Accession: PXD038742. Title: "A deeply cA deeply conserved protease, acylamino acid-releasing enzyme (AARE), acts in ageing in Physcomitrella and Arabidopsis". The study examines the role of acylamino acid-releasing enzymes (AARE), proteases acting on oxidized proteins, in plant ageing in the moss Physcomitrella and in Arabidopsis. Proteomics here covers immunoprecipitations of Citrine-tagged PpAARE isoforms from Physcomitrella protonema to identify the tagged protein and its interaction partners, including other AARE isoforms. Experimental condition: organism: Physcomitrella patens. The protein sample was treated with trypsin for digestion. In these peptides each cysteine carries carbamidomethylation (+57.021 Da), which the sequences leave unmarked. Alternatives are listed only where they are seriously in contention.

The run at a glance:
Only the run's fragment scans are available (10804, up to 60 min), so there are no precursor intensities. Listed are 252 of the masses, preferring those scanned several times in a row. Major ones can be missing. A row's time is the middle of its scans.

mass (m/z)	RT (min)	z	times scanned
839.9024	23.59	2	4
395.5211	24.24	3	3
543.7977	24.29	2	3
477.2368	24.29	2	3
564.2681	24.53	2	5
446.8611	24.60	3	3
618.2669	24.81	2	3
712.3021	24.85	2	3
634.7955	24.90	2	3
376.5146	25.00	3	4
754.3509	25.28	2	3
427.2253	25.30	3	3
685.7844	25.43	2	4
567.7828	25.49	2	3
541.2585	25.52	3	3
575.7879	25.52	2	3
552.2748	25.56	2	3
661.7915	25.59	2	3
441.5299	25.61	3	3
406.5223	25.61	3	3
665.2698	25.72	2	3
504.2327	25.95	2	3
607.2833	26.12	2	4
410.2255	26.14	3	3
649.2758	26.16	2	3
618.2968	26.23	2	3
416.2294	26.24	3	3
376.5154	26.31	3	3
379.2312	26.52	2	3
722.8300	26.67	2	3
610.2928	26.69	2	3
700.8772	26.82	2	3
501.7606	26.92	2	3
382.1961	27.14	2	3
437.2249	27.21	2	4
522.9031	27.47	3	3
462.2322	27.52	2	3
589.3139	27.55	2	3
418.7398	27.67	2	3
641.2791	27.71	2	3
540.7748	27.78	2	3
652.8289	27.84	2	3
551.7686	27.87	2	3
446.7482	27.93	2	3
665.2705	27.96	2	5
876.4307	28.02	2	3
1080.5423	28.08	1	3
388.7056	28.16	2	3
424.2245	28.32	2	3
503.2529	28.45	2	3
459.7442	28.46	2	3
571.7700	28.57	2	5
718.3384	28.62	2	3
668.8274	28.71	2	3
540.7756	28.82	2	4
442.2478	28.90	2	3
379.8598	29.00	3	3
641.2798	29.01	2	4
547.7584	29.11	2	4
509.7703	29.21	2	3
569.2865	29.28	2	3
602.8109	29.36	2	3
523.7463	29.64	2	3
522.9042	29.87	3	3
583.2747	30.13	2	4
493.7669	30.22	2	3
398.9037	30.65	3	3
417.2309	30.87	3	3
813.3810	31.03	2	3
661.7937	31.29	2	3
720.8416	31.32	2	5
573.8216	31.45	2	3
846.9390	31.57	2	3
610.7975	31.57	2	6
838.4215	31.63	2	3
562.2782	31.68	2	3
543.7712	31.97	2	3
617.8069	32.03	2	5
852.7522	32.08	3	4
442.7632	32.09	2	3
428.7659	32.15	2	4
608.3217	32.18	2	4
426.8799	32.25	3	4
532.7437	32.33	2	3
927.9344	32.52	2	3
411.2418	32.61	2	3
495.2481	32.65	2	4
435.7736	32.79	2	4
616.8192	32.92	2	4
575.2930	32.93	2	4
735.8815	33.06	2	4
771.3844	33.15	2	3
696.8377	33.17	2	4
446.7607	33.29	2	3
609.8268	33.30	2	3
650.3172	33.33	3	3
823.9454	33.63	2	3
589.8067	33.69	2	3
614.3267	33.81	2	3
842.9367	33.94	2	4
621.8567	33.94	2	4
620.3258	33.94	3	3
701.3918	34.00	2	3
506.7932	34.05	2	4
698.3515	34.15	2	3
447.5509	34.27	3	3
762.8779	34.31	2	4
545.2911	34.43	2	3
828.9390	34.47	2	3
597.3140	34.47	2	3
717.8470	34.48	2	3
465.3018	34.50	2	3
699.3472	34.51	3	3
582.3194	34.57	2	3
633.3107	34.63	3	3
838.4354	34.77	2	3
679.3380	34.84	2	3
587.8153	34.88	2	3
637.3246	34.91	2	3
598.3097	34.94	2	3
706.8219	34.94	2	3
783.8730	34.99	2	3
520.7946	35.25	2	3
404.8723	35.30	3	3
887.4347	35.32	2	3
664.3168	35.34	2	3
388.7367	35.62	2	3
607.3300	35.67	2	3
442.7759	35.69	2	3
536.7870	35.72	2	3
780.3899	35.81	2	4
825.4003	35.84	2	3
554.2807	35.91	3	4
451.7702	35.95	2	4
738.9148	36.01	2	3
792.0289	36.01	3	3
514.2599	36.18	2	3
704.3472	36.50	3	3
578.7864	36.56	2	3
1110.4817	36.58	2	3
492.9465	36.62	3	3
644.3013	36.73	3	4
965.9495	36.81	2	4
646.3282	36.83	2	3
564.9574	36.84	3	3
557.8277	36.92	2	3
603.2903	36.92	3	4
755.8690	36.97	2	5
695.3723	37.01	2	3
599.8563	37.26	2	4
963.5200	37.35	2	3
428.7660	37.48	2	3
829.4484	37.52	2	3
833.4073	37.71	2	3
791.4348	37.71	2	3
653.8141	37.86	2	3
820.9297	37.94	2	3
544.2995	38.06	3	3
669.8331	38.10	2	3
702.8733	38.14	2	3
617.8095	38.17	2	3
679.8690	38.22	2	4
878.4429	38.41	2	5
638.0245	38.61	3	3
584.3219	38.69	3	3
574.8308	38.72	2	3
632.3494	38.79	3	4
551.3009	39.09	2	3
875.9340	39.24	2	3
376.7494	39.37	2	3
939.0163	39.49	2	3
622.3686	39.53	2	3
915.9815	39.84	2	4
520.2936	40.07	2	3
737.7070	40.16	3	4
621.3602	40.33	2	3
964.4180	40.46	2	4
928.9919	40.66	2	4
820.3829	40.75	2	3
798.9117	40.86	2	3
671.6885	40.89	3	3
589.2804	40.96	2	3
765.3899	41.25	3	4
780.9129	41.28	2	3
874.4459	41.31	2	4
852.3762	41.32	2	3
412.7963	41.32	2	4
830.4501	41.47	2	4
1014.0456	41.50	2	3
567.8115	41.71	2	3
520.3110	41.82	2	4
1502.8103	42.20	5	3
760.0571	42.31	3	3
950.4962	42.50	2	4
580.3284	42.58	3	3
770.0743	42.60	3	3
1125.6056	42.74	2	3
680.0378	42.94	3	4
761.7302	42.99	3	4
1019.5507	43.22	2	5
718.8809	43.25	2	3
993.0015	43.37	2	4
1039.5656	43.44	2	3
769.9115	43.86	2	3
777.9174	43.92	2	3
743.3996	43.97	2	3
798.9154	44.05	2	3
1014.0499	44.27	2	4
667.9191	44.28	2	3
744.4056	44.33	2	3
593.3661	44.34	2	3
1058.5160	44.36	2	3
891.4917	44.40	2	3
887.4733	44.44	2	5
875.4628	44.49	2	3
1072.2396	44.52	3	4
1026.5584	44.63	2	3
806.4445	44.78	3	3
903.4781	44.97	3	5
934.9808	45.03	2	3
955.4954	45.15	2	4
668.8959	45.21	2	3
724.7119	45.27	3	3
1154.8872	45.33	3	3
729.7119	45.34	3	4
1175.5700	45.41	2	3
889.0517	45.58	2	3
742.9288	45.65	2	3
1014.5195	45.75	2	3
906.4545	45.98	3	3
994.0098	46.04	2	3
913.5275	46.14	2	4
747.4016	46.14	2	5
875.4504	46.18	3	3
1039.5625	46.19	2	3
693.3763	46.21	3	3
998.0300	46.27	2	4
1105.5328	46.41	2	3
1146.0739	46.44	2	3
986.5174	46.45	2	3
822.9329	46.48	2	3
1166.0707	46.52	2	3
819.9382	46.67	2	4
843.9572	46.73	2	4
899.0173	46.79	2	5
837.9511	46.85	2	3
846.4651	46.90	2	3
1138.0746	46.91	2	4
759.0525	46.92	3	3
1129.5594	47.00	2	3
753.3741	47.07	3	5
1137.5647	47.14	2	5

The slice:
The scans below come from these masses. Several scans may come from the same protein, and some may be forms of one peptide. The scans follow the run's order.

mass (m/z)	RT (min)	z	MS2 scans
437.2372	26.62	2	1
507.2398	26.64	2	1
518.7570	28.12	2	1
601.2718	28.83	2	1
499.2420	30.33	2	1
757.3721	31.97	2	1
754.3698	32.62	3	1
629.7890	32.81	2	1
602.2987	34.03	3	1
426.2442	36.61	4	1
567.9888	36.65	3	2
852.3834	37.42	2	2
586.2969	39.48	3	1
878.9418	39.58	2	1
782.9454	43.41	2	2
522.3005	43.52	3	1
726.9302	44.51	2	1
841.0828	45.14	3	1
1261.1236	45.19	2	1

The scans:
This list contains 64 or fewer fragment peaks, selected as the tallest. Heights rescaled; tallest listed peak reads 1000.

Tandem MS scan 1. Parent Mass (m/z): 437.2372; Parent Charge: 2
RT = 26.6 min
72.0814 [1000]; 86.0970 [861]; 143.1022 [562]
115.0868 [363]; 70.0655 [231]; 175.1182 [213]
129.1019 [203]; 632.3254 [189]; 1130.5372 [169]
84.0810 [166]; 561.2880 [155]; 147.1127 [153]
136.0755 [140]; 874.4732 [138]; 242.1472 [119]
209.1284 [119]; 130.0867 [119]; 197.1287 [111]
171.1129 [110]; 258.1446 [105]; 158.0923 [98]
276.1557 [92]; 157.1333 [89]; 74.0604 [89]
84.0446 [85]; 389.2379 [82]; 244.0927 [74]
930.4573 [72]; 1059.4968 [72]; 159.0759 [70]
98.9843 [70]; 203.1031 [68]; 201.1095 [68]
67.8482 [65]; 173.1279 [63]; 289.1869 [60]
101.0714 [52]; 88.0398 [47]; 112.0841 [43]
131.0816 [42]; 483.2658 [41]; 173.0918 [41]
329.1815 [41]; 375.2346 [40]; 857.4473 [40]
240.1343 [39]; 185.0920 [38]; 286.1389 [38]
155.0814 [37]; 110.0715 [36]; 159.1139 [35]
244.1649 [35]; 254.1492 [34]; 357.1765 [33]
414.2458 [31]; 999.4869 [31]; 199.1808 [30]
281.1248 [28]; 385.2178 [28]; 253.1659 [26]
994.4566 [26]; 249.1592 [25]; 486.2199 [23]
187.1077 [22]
Proposed peptide: AAVAGDLEK
Estimated probability: 0.99
Peak identities: 72.0814: imm V, 84.0446: imm E-H2O, 84.0810: imm K-NH3, 86.0970: imm L/I, 88.0398: imm D, 115.0868: a2, 129.1019: y1-H2O, 130.0867: y1-NH3, 147.1127: y1, 171.1129: internal AV, 242.1472: b3, 244.0927: internal AGD, 258.1446: y2-H2O, 276.1557: y2, 286.1389: internal GDL, 357.1765: internal AGDL, 389.2379: y3, 561.2880: y5, 632.3254: y6

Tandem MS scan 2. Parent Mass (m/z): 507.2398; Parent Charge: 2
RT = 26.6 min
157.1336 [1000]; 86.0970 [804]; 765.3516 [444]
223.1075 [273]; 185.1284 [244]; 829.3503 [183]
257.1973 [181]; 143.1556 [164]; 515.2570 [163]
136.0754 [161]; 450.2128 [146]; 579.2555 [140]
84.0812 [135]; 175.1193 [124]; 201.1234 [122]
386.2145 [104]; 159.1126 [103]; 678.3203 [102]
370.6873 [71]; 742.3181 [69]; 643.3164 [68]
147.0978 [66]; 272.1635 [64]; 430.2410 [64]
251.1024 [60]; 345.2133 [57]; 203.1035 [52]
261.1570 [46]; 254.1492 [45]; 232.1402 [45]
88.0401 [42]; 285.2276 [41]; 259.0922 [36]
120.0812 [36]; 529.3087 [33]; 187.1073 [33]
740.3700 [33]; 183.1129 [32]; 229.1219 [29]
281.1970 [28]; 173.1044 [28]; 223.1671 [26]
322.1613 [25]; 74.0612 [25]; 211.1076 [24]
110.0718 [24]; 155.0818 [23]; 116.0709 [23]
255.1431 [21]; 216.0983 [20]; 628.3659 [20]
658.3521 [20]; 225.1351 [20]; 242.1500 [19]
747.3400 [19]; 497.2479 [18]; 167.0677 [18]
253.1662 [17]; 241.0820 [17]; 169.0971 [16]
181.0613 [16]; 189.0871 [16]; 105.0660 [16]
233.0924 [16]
Proposed peptide: AISYEAM[Oxidation]GR
Estimated probability: 0.99
Peak identities: 86.0970: imm L/I, 136.0754: imm Y, 157.1336: a2, 175.1193: y1, 183.1129: internal IS-H2O, 185.1284: b2, 201.1234: internal IS, 223.1075: internal SY-CO, 232.1402: y2, 233.0924: internal SY-H2O, 251.1024: internal SY, 254.1492: b3-H2O, 272.1635: b3, 386.2145: y4-CH4SO, 450.2128: y4, 515.2570: y5-CH4SO, 579.2555: y5, 678.3203: y6-CH4SO, 742.3181: y6, 765.3516: y7-CH4SO, 829.3503: y7

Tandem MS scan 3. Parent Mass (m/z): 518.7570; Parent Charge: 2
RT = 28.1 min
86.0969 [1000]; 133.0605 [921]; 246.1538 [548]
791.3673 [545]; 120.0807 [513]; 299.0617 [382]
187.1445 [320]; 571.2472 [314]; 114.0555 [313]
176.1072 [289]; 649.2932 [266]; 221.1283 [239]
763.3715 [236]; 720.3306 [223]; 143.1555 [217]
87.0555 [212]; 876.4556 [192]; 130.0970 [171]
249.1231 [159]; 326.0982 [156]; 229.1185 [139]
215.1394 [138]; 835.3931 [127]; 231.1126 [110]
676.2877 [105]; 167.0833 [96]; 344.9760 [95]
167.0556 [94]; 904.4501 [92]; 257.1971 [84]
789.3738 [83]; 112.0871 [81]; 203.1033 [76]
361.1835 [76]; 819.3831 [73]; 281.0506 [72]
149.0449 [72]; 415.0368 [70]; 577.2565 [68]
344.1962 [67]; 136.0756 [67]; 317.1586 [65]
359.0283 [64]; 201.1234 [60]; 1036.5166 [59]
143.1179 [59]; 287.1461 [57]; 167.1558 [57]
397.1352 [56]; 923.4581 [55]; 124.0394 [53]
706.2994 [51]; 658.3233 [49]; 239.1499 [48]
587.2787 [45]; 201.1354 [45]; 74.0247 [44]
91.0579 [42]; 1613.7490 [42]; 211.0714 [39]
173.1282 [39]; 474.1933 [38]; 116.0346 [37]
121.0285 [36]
Proposed peptide: VRDYDAALN
Estimated probability: 0.95
Peak identities: 86.0969: imm L/I, 87.0555: imm N, 112.0871: imm R-NH3, 116.0346: y1-NH3, 133.0605: y1, 136.0756: imm Y, 229.1185: y2-NH3, 239.1499: b2-NH3, 649.2932: b5, 720.3306: b6, 763.3715: a7, 791.3673: b7, 876.4556: a8, 904.4501: b8

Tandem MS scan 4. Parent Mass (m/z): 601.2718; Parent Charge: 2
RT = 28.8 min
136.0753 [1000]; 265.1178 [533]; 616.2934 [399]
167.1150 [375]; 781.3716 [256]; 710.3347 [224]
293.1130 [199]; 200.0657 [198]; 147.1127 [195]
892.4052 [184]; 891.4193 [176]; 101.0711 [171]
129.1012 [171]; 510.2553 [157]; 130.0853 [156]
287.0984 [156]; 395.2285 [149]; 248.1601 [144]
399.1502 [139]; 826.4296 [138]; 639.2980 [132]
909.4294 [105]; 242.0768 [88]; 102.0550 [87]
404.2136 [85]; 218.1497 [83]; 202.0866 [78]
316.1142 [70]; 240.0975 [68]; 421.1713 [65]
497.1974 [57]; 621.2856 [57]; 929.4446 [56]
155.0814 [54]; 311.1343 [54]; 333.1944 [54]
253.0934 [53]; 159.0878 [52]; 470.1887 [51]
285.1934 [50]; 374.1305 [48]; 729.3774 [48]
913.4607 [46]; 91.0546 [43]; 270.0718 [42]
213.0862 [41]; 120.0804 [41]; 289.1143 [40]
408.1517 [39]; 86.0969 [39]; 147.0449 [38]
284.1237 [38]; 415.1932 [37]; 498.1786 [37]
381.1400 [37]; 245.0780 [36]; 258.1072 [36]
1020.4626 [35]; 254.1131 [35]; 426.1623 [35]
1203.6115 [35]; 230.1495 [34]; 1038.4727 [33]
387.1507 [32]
Proposed peptide: YEQAAEDFTK
Estimated probability: 0.99
Peak identities: 101.0711: imm Q, 102.0550: imm E, 120.0804: imm F, 129.1012: y1-H2O, 130.0853: y1-NH3, 136.0753: imm Y, 147.1127: y1, 230.1495: y2-H2O, 240.0975: internal EQ-H2O, 245.0780: internal ED, 248.1601: y2, 258.1072: internal EQ, 265.1178: a2, 293.1130: b2, 316.1142: internal AED, 387.1507: internal AAED, 395.2285: y3, 421.1713: b3, 510.2553: y4, 621.2856: y5-H2O, 639.2980: y5, 710.3347: y6, 781.3716: y7, 891.4193: y8-H2O, 892.4052: y8-NH3, 909.4294: y8, 1020.4626: y9-H2O, 1038.4727: y9

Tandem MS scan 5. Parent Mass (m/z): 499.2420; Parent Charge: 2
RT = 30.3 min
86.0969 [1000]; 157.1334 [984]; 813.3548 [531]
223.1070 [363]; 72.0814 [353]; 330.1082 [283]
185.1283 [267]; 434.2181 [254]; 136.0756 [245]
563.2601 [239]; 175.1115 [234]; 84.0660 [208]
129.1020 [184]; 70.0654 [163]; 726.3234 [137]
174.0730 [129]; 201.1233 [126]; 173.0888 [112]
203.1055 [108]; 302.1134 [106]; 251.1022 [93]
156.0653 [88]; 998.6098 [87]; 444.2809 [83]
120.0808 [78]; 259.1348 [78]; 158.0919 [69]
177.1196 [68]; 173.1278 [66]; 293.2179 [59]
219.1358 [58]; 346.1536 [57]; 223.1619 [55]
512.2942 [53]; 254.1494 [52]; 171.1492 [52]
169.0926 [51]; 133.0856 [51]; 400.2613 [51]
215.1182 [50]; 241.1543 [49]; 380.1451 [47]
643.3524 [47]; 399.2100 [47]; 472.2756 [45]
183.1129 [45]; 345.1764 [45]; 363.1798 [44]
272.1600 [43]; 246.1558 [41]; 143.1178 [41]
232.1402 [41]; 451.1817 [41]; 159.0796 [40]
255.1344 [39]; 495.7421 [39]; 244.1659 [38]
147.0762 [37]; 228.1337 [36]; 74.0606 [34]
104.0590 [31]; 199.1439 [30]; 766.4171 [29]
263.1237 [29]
Against scan 2, this peptide measures about 16.00 Da lighter. Shared peaks include scan 2's b2, b3 and y2. Shifted by that mass: that scan's y4 to 434.2181, y5 to 563.2601, y6 to 726.3234, y7 to 813.3548.
Proposed peptide: AISYEAMGR
Estimated probability: 0.99
Peak identities: 86.0969: imm L/I, 136.0756: imm Y, 157.1334: a2, 158.0919: y1-NH3, 173.1278: internal IS-CO, 183.1129: internal IS-H2O, 185.1283: b2, 201.1233: internal IS, 223.1070: internal SY-CO, 232.1402: y2, 244.1659: a3, 251.1022: internal SY, 254.1494: b3-H2O, 272.1600: b3, 346.1536: y3-NH3, 363.1798: y3, 380.1451: internal SYE, 434.2181: y4, 451.1817: internal SYEA, 563.2601: y5, 726.3234: y6, 813.3548: y7

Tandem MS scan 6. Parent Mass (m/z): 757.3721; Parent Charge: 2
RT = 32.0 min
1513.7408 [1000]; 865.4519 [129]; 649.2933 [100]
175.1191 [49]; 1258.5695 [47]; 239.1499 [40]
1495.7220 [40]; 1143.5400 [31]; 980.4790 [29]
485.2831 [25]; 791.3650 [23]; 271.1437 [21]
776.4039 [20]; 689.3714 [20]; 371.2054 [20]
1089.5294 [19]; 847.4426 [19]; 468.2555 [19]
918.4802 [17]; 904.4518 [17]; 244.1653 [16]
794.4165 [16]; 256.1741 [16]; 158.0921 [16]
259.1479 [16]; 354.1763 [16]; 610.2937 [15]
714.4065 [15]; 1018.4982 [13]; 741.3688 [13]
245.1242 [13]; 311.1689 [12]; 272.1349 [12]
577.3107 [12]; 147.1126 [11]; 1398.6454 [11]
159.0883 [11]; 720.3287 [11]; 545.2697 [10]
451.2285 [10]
Relative to scan 3, this peptide measures about 477.23 Da heavier. Shared peaks include scan 3's b5, b6, b7 and b8. Moved by the same mass: scan 3's y1 to 610.2937 (y5 here).
Proposed peptide: VRDYDAALNAYSR
Estimated probability: 0.99
Peak identities: 158.0921: y1-NH3, 175.1191: y1, 239.1499: b2-NH3, 245.1242: y2-NH3, 256.1741: b2, 354.1763: b3-NH3, 371.2054: b3, 545.2697: b10 2+, 610.2937: y5, 649.2933: b5, 720.3287: b6, 776.4039: y7-H2O, 791.3650: b7, 794.4165: y7, 847.4426: y8-H2O, 865.4519: y8, 904.4518: b8, 980.4790: y9, 1018.4982: b9, 1089.5294: b10, 1143.5400: y10, 1258.5695: y11, 1513.7408: parent

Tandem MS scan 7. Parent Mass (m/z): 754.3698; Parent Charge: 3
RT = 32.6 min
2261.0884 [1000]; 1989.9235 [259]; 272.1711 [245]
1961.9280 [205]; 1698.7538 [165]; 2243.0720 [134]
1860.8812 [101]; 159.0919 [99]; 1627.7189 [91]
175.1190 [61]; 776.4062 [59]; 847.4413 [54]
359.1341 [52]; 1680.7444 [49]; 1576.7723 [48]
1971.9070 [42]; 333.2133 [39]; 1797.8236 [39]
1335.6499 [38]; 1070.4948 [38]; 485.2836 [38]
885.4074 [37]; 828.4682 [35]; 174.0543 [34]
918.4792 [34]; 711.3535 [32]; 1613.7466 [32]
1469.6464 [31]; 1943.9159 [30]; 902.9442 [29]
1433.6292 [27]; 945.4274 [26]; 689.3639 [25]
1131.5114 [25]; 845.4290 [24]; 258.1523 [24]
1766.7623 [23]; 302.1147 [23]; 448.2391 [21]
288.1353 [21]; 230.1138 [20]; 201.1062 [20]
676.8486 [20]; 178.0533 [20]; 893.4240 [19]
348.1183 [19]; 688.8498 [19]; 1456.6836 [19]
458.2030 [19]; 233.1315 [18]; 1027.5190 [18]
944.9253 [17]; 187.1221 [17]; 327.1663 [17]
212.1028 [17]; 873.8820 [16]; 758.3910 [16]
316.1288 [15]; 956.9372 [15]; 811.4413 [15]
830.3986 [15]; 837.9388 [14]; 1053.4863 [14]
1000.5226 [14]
Proposed peptide: EGNRDLAEGQFSEATVREPR
Estimated probability: 0.90
Peak identities: 175.1190: y1, 272.1711: y2, 688.8498: y12 2+, 711.3535: y19 3+, 811.4413: y7-NH3, 828.4682: y7, 845.4290: y15 2+, 885.4074: b8, 902.9442: y16 2+, 1027.5190: y9-NH3, 1070.4948: b10, 1433.6292: b13, 1576.7723: y14, 1860.8812: b17, 1961.9280: a18, 1971.9070: b18-H2O, 1989.9235: b18, 2261.0884: parent

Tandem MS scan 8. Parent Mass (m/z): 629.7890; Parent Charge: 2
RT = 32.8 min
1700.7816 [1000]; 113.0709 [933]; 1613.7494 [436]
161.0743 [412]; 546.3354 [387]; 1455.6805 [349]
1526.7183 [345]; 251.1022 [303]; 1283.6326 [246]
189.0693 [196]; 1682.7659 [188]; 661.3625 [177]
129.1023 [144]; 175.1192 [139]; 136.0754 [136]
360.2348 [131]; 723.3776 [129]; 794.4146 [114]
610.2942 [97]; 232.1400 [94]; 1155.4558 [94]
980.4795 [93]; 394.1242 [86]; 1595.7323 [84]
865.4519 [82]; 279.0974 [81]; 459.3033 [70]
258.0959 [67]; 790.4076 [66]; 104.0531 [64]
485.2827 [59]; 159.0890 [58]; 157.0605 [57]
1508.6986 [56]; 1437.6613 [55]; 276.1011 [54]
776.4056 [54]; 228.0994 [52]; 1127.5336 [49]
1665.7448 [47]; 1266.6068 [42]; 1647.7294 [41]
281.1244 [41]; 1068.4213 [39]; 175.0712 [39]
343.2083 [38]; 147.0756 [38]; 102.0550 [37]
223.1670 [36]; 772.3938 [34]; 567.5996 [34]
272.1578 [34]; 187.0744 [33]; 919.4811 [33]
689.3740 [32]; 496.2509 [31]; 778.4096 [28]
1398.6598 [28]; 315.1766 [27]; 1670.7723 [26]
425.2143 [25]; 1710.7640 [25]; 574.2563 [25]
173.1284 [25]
Compared with scan 6, the neutral mass is about 255.17 Da lighter. The peaks in common include that scan's y1, y5, y7, y8 and y9. Moved by the same mass: scan 6's b5 to 394.1242 (b3 here).
Proposed peptide: DYDAALNAYSR
Estimated probability: 0.99
Peak identities: 136.0754: imm Y, 175.1192: y1, 251.1022: a2, 279.0974: b2, 394.1242: b3, 425.2143: y3, 496.2509: y4, 610.2942: y5, 723.3776: y6, 776.4056: y7-H2O, 794.4146: y7, 865.4519: y8, 980.4795: y9

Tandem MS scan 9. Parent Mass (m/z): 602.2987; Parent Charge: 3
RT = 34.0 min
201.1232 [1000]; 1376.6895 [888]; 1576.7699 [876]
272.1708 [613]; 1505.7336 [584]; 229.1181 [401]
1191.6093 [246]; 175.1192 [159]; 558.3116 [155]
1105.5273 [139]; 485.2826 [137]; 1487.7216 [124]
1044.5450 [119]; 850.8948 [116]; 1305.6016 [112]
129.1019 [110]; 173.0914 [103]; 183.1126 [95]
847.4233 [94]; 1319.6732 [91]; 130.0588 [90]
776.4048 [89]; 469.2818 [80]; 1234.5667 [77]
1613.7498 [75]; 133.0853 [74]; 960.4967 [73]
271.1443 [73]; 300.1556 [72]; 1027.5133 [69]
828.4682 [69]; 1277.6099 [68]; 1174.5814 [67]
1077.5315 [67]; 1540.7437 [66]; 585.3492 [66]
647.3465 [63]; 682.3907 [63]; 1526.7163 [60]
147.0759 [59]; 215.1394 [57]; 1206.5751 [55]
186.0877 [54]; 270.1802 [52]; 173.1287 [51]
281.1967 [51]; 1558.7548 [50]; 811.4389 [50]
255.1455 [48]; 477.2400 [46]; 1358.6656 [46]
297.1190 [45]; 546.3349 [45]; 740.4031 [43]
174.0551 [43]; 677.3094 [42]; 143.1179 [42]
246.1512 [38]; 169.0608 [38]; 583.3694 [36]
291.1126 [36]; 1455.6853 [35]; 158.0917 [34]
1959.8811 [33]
Against scan 7, this peptide measures about 456.21 Da lighter. Recurring here: scan 7's y1, y2, y7 and y14.
Proposed peptide: DLAEGQFSEATVREPR
Estimated probability: 0.99
Peak identities: 158.0917: y1-NH3, 173.0914: internal AT, 175.1192: y1, 186.0877: internal GQ, 201.1232: a2, 229.1181: b2, 255.1455: y2-NH3, 272.1708: y2, 300.1556: b3, 740.4031: y6-NH3, 811.4389: y7-NH3, 828.4682: y7, 1027.5133: y9-NH3, 1044.5450: y9, 1174.5814: y10-NH3, 1191.6093: y10, 1319.6732: y11, 1376.6895: y12, 1487.7216: y13-H2O, 1505.7336: y13, 1558.7548: y14-H2O, 1576.7699: y14, 1613.7498: b15-NH3

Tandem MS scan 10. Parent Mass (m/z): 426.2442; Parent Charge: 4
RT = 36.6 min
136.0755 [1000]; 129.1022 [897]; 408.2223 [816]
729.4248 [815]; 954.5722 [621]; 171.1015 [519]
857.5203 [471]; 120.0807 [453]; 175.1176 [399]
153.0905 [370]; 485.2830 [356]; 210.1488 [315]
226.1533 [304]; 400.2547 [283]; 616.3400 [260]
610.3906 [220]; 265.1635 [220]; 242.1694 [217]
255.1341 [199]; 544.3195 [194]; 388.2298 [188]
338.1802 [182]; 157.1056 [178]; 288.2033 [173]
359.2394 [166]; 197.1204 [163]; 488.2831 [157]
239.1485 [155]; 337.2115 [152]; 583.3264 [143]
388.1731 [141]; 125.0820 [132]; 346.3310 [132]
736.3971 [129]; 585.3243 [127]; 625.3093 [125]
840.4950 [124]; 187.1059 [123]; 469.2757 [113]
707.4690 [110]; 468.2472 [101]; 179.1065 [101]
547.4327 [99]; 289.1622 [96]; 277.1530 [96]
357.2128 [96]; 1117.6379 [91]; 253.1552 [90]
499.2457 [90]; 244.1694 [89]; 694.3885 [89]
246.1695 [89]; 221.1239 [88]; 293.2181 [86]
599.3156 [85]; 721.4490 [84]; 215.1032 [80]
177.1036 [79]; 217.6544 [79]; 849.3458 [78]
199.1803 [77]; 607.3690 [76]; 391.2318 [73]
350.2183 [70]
Proposed peptide: LKDVEYPKLQEALR
Estimated probability: 0.99
Peak identities: 136.0755: imm Y, 175.1176: y1, 288.2033: y2, 357.2128: b3, 359.2394: y3, 469.2757: y8-NH3 2+, 488.2831: y4, 585.3243: b5, 599.3156: y5-NH3, 616.3400: y5, 729.4248: y6, 840.4950: y7-NH3, 857.5203: y7, 954.5722: y8, 1117.6379: y9

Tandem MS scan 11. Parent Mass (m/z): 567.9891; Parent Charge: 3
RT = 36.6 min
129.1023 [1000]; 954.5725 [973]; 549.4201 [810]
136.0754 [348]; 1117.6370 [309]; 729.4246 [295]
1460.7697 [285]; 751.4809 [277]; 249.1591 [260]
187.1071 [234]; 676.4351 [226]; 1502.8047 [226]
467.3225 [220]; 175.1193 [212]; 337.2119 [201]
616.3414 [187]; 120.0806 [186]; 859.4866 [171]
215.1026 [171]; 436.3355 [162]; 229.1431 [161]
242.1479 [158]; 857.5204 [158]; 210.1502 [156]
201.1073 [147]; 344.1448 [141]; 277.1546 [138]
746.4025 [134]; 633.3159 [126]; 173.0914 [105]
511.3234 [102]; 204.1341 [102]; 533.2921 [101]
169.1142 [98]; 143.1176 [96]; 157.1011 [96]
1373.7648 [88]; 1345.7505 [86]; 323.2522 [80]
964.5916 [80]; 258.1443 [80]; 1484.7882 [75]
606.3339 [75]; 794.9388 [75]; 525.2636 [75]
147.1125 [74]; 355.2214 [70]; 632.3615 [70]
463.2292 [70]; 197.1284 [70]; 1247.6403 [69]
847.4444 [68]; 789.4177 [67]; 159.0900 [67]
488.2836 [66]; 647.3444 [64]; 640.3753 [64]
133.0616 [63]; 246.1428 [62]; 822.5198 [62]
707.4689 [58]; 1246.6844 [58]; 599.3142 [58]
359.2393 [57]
The same neutral mass as scan 10, in a different charge state and at about the same time. Recurring here: that scan's y1, y3, y4, y5, y6, y7, y8 and y9.
Proposed peptide: LKDVEYPKLQEALR
Estimated probability: 0.99
Peak identities: 136.0754: imm Y, 175.1193: y1, 344.1448: internal DVE, 359.2393: y3, 488.2836: y4, 599.3142: y5-NH3, 616.3414: y5, 729.4246: y6, 794.9388: y13 2+, 857.5204: y7, 954.5725: y8, 1117.6370: y9, 1246.6844: y10, 1345.7505: y11, 1460.7697: y12
Apparently also in the isolation window: AVAAAPVAVIPR/2 at m/z 567.85, with 242.1479: b3, 751.4809: y7, 822.5198: y8, 964.5916: y10

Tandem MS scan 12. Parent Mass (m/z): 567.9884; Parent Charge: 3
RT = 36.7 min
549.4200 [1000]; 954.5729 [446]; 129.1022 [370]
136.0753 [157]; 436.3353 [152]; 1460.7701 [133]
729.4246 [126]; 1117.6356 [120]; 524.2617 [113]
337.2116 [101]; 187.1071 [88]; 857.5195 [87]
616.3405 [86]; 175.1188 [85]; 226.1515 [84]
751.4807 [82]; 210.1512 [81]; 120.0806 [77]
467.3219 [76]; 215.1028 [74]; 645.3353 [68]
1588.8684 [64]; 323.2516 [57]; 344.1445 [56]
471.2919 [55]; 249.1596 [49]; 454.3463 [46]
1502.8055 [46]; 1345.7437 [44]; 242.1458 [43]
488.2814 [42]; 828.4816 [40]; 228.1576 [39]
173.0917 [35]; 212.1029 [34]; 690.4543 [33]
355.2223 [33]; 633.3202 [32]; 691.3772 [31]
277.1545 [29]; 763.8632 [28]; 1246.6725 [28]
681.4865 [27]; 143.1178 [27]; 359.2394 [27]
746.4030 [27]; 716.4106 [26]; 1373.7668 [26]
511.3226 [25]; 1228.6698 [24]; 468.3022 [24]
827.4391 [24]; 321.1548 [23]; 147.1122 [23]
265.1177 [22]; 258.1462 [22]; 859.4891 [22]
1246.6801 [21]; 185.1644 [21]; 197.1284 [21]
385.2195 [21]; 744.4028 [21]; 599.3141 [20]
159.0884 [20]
The same precursor as scan 11 and at about the same time. Shared peaks include scan 11's y5, y6, y7, y8, y9, y10, y11 and y12.
Proposed peptide: LKDVEYPKLQEALR
Estimated probability: 0.99
Peak identities: 136.0753: imm Y, 175.1188: y1, 344.1445: internal DVE, 359.2394: y3, 488.2814: y4, 599.3141: y5-NH3, 616.3405: y5, 729.4246: y6, 857.5195: y7, 954.5729: y8, 1117.6356: y9, 1228.6698: y10-H2O, 1246.6801: y10, 1345.7437: y11, 1460.7701: y12, 1588.8684: y13
Apparently also in the isolation window: RVEPYVTYGYPNLK/3 at m/z 566.97, with 147.1122: y1, 385.2195: b3, 471.2919: y4, 645.3353: b5, 691.3772: y6, 744.4028: b6

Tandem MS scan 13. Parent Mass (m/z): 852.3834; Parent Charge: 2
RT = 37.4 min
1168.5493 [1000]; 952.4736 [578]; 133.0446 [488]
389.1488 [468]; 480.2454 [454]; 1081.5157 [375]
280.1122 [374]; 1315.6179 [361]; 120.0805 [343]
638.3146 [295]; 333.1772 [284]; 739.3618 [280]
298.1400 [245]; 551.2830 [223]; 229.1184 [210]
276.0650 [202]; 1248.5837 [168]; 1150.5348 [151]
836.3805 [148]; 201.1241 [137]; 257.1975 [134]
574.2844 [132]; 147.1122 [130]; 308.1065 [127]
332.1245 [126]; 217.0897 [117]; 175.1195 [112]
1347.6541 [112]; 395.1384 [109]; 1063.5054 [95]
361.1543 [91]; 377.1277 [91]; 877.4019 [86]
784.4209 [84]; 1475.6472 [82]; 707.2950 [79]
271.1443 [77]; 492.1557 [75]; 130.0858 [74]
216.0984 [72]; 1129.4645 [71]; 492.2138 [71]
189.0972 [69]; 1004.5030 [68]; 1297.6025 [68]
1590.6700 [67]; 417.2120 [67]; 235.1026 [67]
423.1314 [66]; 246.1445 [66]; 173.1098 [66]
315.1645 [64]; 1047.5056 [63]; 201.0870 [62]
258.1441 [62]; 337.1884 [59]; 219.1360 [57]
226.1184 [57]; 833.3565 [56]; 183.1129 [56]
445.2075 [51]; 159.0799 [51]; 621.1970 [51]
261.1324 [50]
Proposed peptide: IDCFSEVNTSAFGEK
Estimated probability: 0.99
Peak identities: 120.0805: imm F, 130.0858: y1-NH3, 133.0446: imm C(cam), 147.1122: y1, 201.1241: a2, 216.0984: internal NT, 229.1184: b2, 258.1441: y2-H2O, 276.0650: internal DC, 280.1122: internal CF-CO, 308.1065: internal CF, 315.1645: y3-H2O, 333.1772: y3, 361.1543: a3, 377.1277: internal CFS-H2O, 389.1488: b3, 395.1384: internal CFS, 423.1314: internal DCF, 480.2454: y4, 551.2830: y5, 638.3146: y6, 739.3618: y7, 833.3565: b7-H2O, 836.3805: y8-NH3, 952.4736: y9, 1063.5054: y10-H2O, 1081.5157: y10, 1150.5348: y11-H2O, 1168.5493: y11, 1297.6025: y12-H2O, 1315.6179: y12, 1475.6472: y13, 1590.6700: y14

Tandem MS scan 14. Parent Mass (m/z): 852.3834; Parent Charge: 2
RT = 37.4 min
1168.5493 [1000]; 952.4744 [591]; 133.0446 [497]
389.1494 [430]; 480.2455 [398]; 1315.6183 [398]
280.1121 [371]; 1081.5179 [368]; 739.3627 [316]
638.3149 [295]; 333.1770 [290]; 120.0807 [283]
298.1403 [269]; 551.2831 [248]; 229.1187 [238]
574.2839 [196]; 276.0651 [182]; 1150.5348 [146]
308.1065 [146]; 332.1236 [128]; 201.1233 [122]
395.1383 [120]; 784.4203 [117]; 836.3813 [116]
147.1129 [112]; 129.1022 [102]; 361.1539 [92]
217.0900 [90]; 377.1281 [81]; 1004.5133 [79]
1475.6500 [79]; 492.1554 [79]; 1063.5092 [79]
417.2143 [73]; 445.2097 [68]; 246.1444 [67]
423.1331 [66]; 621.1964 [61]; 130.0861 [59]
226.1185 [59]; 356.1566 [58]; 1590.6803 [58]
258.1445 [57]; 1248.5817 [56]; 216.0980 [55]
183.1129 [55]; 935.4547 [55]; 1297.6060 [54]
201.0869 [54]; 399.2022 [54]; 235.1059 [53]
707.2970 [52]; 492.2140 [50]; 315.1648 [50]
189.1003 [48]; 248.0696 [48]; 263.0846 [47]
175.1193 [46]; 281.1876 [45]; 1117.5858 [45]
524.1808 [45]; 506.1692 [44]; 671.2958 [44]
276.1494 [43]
The same precursor as scan 13 and at about the same time. The peaks in common include that scan's y6, y7, y9, y10, y11, y12, y13 and y14.
Proposed peptide: IDCFSEVNTSAFGEK
Estimated probability: 0.99
Peak identities: 120.0807: imm F, 129.1022: y1-H2O, 130.0861: y1-NH3, 133.0446: imm C(cam), 147.1129: y1, 201.1233: a2, 216.0980: internal NT, 229.1187: b2, 235.1059: internal FS, 248.0696: internal DC-CO, 258.1445: y2-H2O, 276.0651: internal DC, 280.1121: internal CF-CO, 308.1065: internal CF, 315.1648: y3-H2O, 333.1770: y3, 361.1539: a3, 377.1281: internal CFS-H2O, 389.1494: b3, 395.1383: internal CFS, 423.1331: internal DCF, 480.2455: y4, 524.1808: internal CFSE, 551.2831: y5, 638.3149: y6, 739.3627: y7, 836.3813: y8-NH3, 935.4547: y9-NH3, 952.4744: y9, 1063.5092: y10-H2O, 1081.5179: y10, 1150.5348: y11-H2O, 1168.5493: y11, 1297.6060: y12-H2O, 1315.6183: y12, 1475.6500: y13, 1590.6803: y14

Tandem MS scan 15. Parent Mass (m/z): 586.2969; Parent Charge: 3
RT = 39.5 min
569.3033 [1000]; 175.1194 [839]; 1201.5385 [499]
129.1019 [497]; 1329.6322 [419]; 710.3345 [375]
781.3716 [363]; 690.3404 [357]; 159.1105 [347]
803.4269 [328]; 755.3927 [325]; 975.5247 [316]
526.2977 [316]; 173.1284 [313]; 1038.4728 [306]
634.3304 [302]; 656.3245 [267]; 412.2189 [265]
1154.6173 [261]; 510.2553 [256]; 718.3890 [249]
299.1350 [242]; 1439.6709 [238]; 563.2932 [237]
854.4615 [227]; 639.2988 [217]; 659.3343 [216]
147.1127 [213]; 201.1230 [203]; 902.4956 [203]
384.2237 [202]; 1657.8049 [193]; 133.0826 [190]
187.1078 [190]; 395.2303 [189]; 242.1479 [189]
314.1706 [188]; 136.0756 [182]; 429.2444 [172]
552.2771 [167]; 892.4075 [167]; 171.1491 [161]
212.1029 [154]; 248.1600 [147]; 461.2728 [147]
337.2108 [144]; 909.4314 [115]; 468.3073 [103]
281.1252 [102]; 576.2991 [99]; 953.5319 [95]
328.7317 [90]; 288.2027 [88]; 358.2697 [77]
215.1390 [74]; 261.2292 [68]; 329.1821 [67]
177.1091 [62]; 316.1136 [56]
Relative to scan 4, this peptide measures about 555.34 Da heavier. Shared peaks include scan 4's y2, y3, y4, y5, y6, y7, y8 and y9.
Proposed peptide: VSLQKYEQAAEDFTK
Estimated probability: 0.99
Peak identities: 129.1019: y1-H2O, 136.0756: imm Y, 147.1127: y1, 159.1105: a2, 187.1078: b2, 248.1600: y2, 316.1136: internal AED, 329.1821: internal SLQ, 395.2303: y3, 510.2553: y4, 639.2988: y5, 710.3345: y6, 781.3716: y7, 892.4075: y8-NH3, 909.4314: y8, 1038.4728: y9, 1201.5385: y10, 1329.6322: y11, 1439.6709: y12-H2O, 1657.8049: y14

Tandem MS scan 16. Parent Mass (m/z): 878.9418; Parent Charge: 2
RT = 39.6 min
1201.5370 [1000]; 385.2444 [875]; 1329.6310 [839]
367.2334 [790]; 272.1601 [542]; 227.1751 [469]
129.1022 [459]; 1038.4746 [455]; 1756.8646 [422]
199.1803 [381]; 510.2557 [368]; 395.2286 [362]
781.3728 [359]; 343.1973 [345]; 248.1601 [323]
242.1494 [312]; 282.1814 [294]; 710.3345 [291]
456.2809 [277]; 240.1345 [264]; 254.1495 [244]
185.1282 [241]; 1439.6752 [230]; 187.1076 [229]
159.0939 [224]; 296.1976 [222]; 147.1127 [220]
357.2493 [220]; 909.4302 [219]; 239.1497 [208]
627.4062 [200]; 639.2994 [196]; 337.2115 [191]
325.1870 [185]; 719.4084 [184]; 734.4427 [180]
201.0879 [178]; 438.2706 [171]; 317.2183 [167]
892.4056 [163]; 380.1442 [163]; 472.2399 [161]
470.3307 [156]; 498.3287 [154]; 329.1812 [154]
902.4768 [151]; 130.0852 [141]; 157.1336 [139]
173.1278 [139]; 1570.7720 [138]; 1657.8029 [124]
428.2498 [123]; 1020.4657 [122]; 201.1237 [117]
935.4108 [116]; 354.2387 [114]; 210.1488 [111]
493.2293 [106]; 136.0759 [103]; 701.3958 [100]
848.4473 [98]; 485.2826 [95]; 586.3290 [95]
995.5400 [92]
The same neutral mass as scan 15, in a different charge state and at about the same time. Recurring here: scan 15's y5, y6, y7, y8, y9, y10, y11 and y14.
Proposed peptide: VSLQKYEQAAEDFTK
Estimated probability: 0.99
Peak identities: 129.1022: y1-H2O, 130.0852: y1-NH3, 136.0759: imm Y, 147.1127: y1, 173.1278: internal SL-CO, 187.1076: b2, 201.0879: internal AE, 201.1237: internal SL, 242.1494: internal LQ, 248.1601: y2, 282.1814: b3-H2O, 329.1812: internal SLQ, 395.2286: y3, 428.2498: b4, 493.2293: y4-NH3, 510.2557: y4, 639.2994: y5, 701.3958: b6-H2O, 710.3345: y6, 719.4084: b6, 781.3728: y7, 848.4473: b7, 892.4056: y8-NH3, 909.4302: y8, 1020.4657: y9-H2O, 1038.4746: y9, 1201.5370: y10, 1329.6310: y11, 1439.6752: y12-H2O, 1570.7720: y13, 1657.8029: y14, 1756.8646: parent

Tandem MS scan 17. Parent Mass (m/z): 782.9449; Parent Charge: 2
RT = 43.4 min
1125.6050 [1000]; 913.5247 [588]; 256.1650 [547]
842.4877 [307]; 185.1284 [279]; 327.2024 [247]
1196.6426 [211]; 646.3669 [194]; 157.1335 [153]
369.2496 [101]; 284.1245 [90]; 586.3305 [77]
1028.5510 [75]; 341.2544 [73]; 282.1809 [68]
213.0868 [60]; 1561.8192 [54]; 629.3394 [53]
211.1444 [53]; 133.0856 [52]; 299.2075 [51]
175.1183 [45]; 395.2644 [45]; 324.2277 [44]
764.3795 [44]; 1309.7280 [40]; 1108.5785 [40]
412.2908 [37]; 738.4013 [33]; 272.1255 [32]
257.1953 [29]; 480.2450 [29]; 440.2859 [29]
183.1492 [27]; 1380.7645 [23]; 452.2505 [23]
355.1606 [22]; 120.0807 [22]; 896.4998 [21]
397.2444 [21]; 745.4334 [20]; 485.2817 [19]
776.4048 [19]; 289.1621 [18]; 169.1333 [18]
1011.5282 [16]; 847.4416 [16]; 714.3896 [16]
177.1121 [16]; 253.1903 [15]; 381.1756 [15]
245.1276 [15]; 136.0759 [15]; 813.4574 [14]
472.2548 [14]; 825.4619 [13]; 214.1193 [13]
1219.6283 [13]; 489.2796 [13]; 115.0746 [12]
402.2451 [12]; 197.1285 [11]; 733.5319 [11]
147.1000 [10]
Proposed peptide: AIALAPDAPVPFLNR
Estimated probability: 0.99
Peak identities: 120.0807: imm F, 157.1335: a2, 169.1333: internal PV-CO, 175.1183: y1, 185.1284: b2, 197.1285: internal PV, 213.0868: internal PD, 245.1276: internal PF, 256.1650: b3, 282.1809: internal LAP, 284.1245: internal APD, 289.1621: y2, 341.2544: a4, 355.1606: internal APDA, 369.2496: b4, 381.1756: internal PDAP, 402.2451: y3, 412.2908: a5, 440.2859: b5, 472.2548: internal PFLN, 480.2450: internal PDAPV, 629.3394: y5-NH3, 646.3669: y5, 745.4334: y6, 825.4619: y7-NH3, 842.4877: y7, 896.4998: y8-NH3, 913.5247: y8, 1011.5282: y9-NH3, 1028.5510: y9, 1108.5785: y10-NH3, 1125.6050: y10, 1196.6426: y11, 1309.7280: y12, 1380.7645: y13

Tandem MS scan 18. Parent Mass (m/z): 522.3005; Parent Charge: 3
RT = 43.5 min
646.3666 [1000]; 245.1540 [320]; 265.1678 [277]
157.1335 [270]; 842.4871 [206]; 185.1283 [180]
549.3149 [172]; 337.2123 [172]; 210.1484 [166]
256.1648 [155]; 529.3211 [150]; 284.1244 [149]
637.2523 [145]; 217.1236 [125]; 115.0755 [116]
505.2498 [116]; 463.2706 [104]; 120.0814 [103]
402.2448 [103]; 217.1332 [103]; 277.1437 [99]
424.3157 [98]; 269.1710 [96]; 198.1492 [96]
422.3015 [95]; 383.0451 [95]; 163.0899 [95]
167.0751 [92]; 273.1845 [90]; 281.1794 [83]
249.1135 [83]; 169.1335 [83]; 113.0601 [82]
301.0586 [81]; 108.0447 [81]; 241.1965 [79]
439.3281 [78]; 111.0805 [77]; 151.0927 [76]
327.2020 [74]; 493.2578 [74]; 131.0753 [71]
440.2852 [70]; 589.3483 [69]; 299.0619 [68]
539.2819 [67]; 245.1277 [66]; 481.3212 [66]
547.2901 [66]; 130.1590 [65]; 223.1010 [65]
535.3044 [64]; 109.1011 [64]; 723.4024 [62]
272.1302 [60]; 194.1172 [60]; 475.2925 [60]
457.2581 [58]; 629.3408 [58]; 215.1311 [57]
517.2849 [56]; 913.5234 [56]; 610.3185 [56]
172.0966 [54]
Same neutral mass as scan 17, in a different charge state and at about the same time. Recurring here: scan 17's b2, b3, b5, y3, y5, y7 and y8.
Proposed peptide: AIALAPDAPVPFLNR
Estimated probability: 0.99
Peak identities: 120.0814: imm F, 157.1335: a2, 185.1283: b2, 256.1648: b3, 284.1244: internal APD, 402.2448: y3, 440.2852: b5, 549.3149: y4, 629.3408: y5-NH3, 646.3666: y5, 723.4024: b8, 842.4871: y7, 913.5234: y8

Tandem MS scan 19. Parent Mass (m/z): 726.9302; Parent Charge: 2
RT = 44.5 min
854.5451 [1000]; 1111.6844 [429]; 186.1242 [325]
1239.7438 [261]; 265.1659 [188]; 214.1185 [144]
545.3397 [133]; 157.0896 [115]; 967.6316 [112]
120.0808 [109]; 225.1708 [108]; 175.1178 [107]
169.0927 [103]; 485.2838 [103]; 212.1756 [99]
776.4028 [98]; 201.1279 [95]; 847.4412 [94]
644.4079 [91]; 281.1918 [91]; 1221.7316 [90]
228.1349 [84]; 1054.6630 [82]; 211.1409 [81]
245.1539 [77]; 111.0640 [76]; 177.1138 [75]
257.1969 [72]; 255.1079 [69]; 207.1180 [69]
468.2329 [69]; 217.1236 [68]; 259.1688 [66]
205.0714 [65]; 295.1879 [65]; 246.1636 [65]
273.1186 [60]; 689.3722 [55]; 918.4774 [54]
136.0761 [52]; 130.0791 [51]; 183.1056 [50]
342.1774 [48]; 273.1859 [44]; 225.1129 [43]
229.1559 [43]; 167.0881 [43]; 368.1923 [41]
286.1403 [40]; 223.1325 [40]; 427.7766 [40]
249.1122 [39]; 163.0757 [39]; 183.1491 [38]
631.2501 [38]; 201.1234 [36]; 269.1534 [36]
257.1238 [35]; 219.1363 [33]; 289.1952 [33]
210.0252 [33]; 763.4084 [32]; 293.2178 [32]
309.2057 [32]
Proposed peptide: NVQGSLPIVGLLSR
Estimated probability: 0.99
Peak identities: 175.1178: y1, 186.1242: a2, 201.1234: internal SL, 214.1185: b2, 228.1349: internal VQ, 255.1079: internal QGS-H2O, 273.1186: internal QGS, 342.1774: b3, 427.7766: y8 2+, 545.3397: y5, 644.4079: y6, 854.5451: y8, 967.6316: y9, 1054.6630: y10, 1111.6844: y11, 1221.7316: y12-H2O, 1239.7438: y12

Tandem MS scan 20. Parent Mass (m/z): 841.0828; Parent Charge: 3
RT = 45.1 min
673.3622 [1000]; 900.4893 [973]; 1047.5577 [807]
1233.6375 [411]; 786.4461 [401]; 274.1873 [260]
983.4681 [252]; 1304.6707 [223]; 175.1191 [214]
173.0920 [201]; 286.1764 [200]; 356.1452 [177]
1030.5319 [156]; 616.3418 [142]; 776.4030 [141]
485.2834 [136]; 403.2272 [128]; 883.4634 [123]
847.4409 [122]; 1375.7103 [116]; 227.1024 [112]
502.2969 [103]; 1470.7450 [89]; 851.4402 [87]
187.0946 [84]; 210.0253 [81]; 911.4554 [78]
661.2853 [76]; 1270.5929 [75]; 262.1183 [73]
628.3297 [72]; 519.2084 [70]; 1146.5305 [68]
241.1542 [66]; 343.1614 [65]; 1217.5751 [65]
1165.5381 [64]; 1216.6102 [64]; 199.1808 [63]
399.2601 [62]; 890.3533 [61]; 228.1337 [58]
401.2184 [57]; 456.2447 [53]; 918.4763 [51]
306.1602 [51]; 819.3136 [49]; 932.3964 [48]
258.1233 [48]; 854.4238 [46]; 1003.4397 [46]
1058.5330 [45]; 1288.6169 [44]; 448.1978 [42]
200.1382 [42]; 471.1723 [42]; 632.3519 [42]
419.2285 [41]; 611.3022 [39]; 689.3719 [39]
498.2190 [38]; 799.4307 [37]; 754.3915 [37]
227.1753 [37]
Proposed peptide: TAIINDPEEYAAWFNLGNVEVR
Estimated probability: 0.99
Peak identities: 173.0920: b2, 175.1191: y1, 199.1808: internal II-CO, 200.1382: internal IN-CO, 227.1024: internal PE, 227.1753: internal II, 228.1337: internal IN, 258.1233: internal AW, 262.1183: internal FN, 274.1873: y2, 286.1764: b3, 343.1614: internal IND, 356.1452: internal PEE, 399.2601: b4, 403.2272: y3, 448.1978: internal WFN, 456.2447: internal IIND, 471.1723: internal DPEE, 502.2969: y4, 519.2084: internal PEEY, 611.3022: b6-NH3, 616.3418: y5, 628.3297: b6, 661.2853: internal PEEYAA, 673.3622: y6, 786.4461: y7, 854.4238: b8, 883.4634: y8-NH3, 900.4893: y8, 983.4681: b9, 1030.5319: y9-NH3, 1047.5577: y9, 1146.5305: b10, 1216.6102: y10-NH3, 1217.5751: b11, 1233.6375: y10, 1270.5929: b12-H2O, 1304.6707: y11, 1375.7103: y12

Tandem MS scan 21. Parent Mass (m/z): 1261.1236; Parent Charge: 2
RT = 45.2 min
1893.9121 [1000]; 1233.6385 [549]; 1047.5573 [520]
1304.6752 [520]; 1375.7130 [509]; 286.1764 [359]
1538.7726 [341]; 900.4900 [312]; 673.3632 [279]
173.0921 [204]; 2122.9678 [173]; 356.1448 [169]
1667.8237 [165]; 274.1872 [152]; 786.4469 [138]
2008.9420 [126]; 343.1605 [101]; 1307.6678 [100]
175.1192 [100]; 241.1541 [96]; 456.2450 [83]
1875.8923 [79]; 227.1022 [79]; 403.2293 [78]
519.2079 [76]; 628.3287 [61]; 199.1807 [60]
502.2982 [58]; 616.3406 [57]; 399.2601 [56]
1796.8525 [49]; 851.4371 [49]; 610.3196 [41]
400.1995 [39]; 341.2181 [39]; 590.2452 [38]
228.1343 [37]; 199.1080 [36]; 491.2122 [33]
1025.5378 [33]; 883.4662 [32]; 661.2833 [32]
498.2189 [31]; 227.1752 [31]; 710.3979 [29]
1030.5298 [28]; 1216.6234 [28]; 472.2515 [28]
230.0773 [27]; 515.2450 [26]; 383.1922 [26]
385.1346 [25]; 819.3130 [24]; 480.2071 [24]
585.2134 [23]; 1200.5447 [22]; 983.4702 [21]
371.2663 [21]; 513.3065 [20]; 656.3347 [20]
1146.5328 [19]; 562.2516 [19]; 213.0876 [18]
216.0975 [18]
The same neutral mass as scan 20, in a different charge state and at about the same time. The peaks in common include scan 20's y5, y6, y7, y8, y9, y10, y11 and y12.
Proposed peptide: TAIINDPEEYAAWFNLGNVEVR
Estimated probability: 0.99
Peak identities: 173.0921: b2, 175.1192: y1, 199.1080: internal PE-CO, 199.1807: internal II-CO, 213.0876: internal DP, 227.1022: internal PE, 227.1752: internal II, 228.1343: internal IN, 230.0773: internal ND, 274.1872: y2, 286.1764: b3, 341.2181: internal IIN, 343.1605: internal IND, 356.1448: internal PEE, 371.2663: a4, 399.2601: b4, 403.2293: y3, 456.2450: internal IIND, 502.2982: y4, 513.3065: b5, 519.2079: internal PEEY, 590.2452: internal PEEYA, 610.3196: b6-H2O, 616.3406: y5, 628.3287: b6, 656.3347: y6-NH3, 661.2833: internal PEEYAA, 673.3632: y6, 786.4469: y7, 883.4662: y8-NH3, 900.4900: y8, 983.4702: b9, 1030.5298: y9-NH3, 1047.5573: y9, 1146.5328: b10, 1200.5447: b11-NH3, 1233.6385: y10, 1304.6752: y11, 1375.7130: y12, 1538.7726: y13, 1667.8237: y14, 1796.8525: y15, 1875.8923: y16-H2O, 1893.9121: y16, 2008.9420: y17, 2122.9678: y18

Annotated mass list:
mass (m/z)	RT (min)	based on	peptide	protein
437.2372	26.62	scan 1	AAVAGDLEK	Uncharacterized protein (A0A2K1L0J5)
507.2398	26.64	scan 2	AISYEAM[Oxidation]GR	Uncharacterized protein (A0A2K1L0J5)
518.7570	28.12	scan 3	VRDYDAALN	Uncharacterized protein (A0A2K1L0J5)
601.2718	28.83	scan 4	YEQAAEDFTK	Uncharacterized protein (A0A2K1L0J5)
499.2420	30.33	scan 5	AISYEAMGR	Uncharacterized protein (A0A2K1L0J5)
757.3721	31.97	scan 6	VRDYDAALNAYSR	Uncharacterized protein (A0A2K1L0J5)
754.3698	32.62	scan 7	EGNRDLAEGQFSEATVREPR	Uncharacterized protein (A0A2K1L0J5)
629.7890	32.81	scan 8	DYDAALNAYSR	Uncharacterized protein (A0A2K1L0J5)
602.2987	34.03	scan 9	DLAEGQFSEATVREPR	Uncharacterized protein (A0A2K1L0J5)
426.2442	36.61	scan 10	LKDVEYPKLQEALR	Uncharacterized protein (A0A2K1L0J5)
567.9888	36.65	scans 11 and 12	LKDVEYPKLQEALR	Uncharacterized protein (A0A2K1L0J5)
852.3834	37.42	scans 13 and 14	IDCFSEVNTSAFGEK	Nucleolar protein 56 (A9RLI9)
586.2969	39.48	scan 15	VSLQKYEQAAEDFTK	Uncharacterized protein (A0A2K1L0J5)
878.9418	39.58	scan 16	VSLQKYEQAAEDFTK	Uncharacterized protein (A0A2K1L0J5)
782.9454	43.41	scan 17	AIALAPDAPVPFLNR	Uncharacterized protein (A0A2K1L0J5)
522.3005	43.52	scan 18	AIALAPDAPVPFLNR	Uncharacterized protein (A0A2K1L0J5)
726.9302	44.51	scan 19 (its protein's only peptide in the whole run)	NVQGSLPIVGLLSR	Uncharacterized protein (A0A2K1IQC0) (rests on one peptide)
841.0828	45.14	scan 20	TAIINDPEEYAAWFNLGNVEVR	Uncharacterized protein (A0A2K1L0J5)
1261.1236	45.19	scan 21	TAIINDPEEYAAWFNLGNVEVR	Uncharacterized protein (A0A2K1L0J5)

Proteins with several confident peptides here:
- Scans 1, 2, 3, 4, 5, 6, 7, 8, 9, 10, 11, 12, 15, 16, 17, 18, 20 and 21: 12 peptides of Uncharacterized protein (LOC112293384, A0A2K1L0J5, Physcomitrium patens). These scans cover residues 97-119, 146-184, 194-228 and 284-303 of its 332 residues.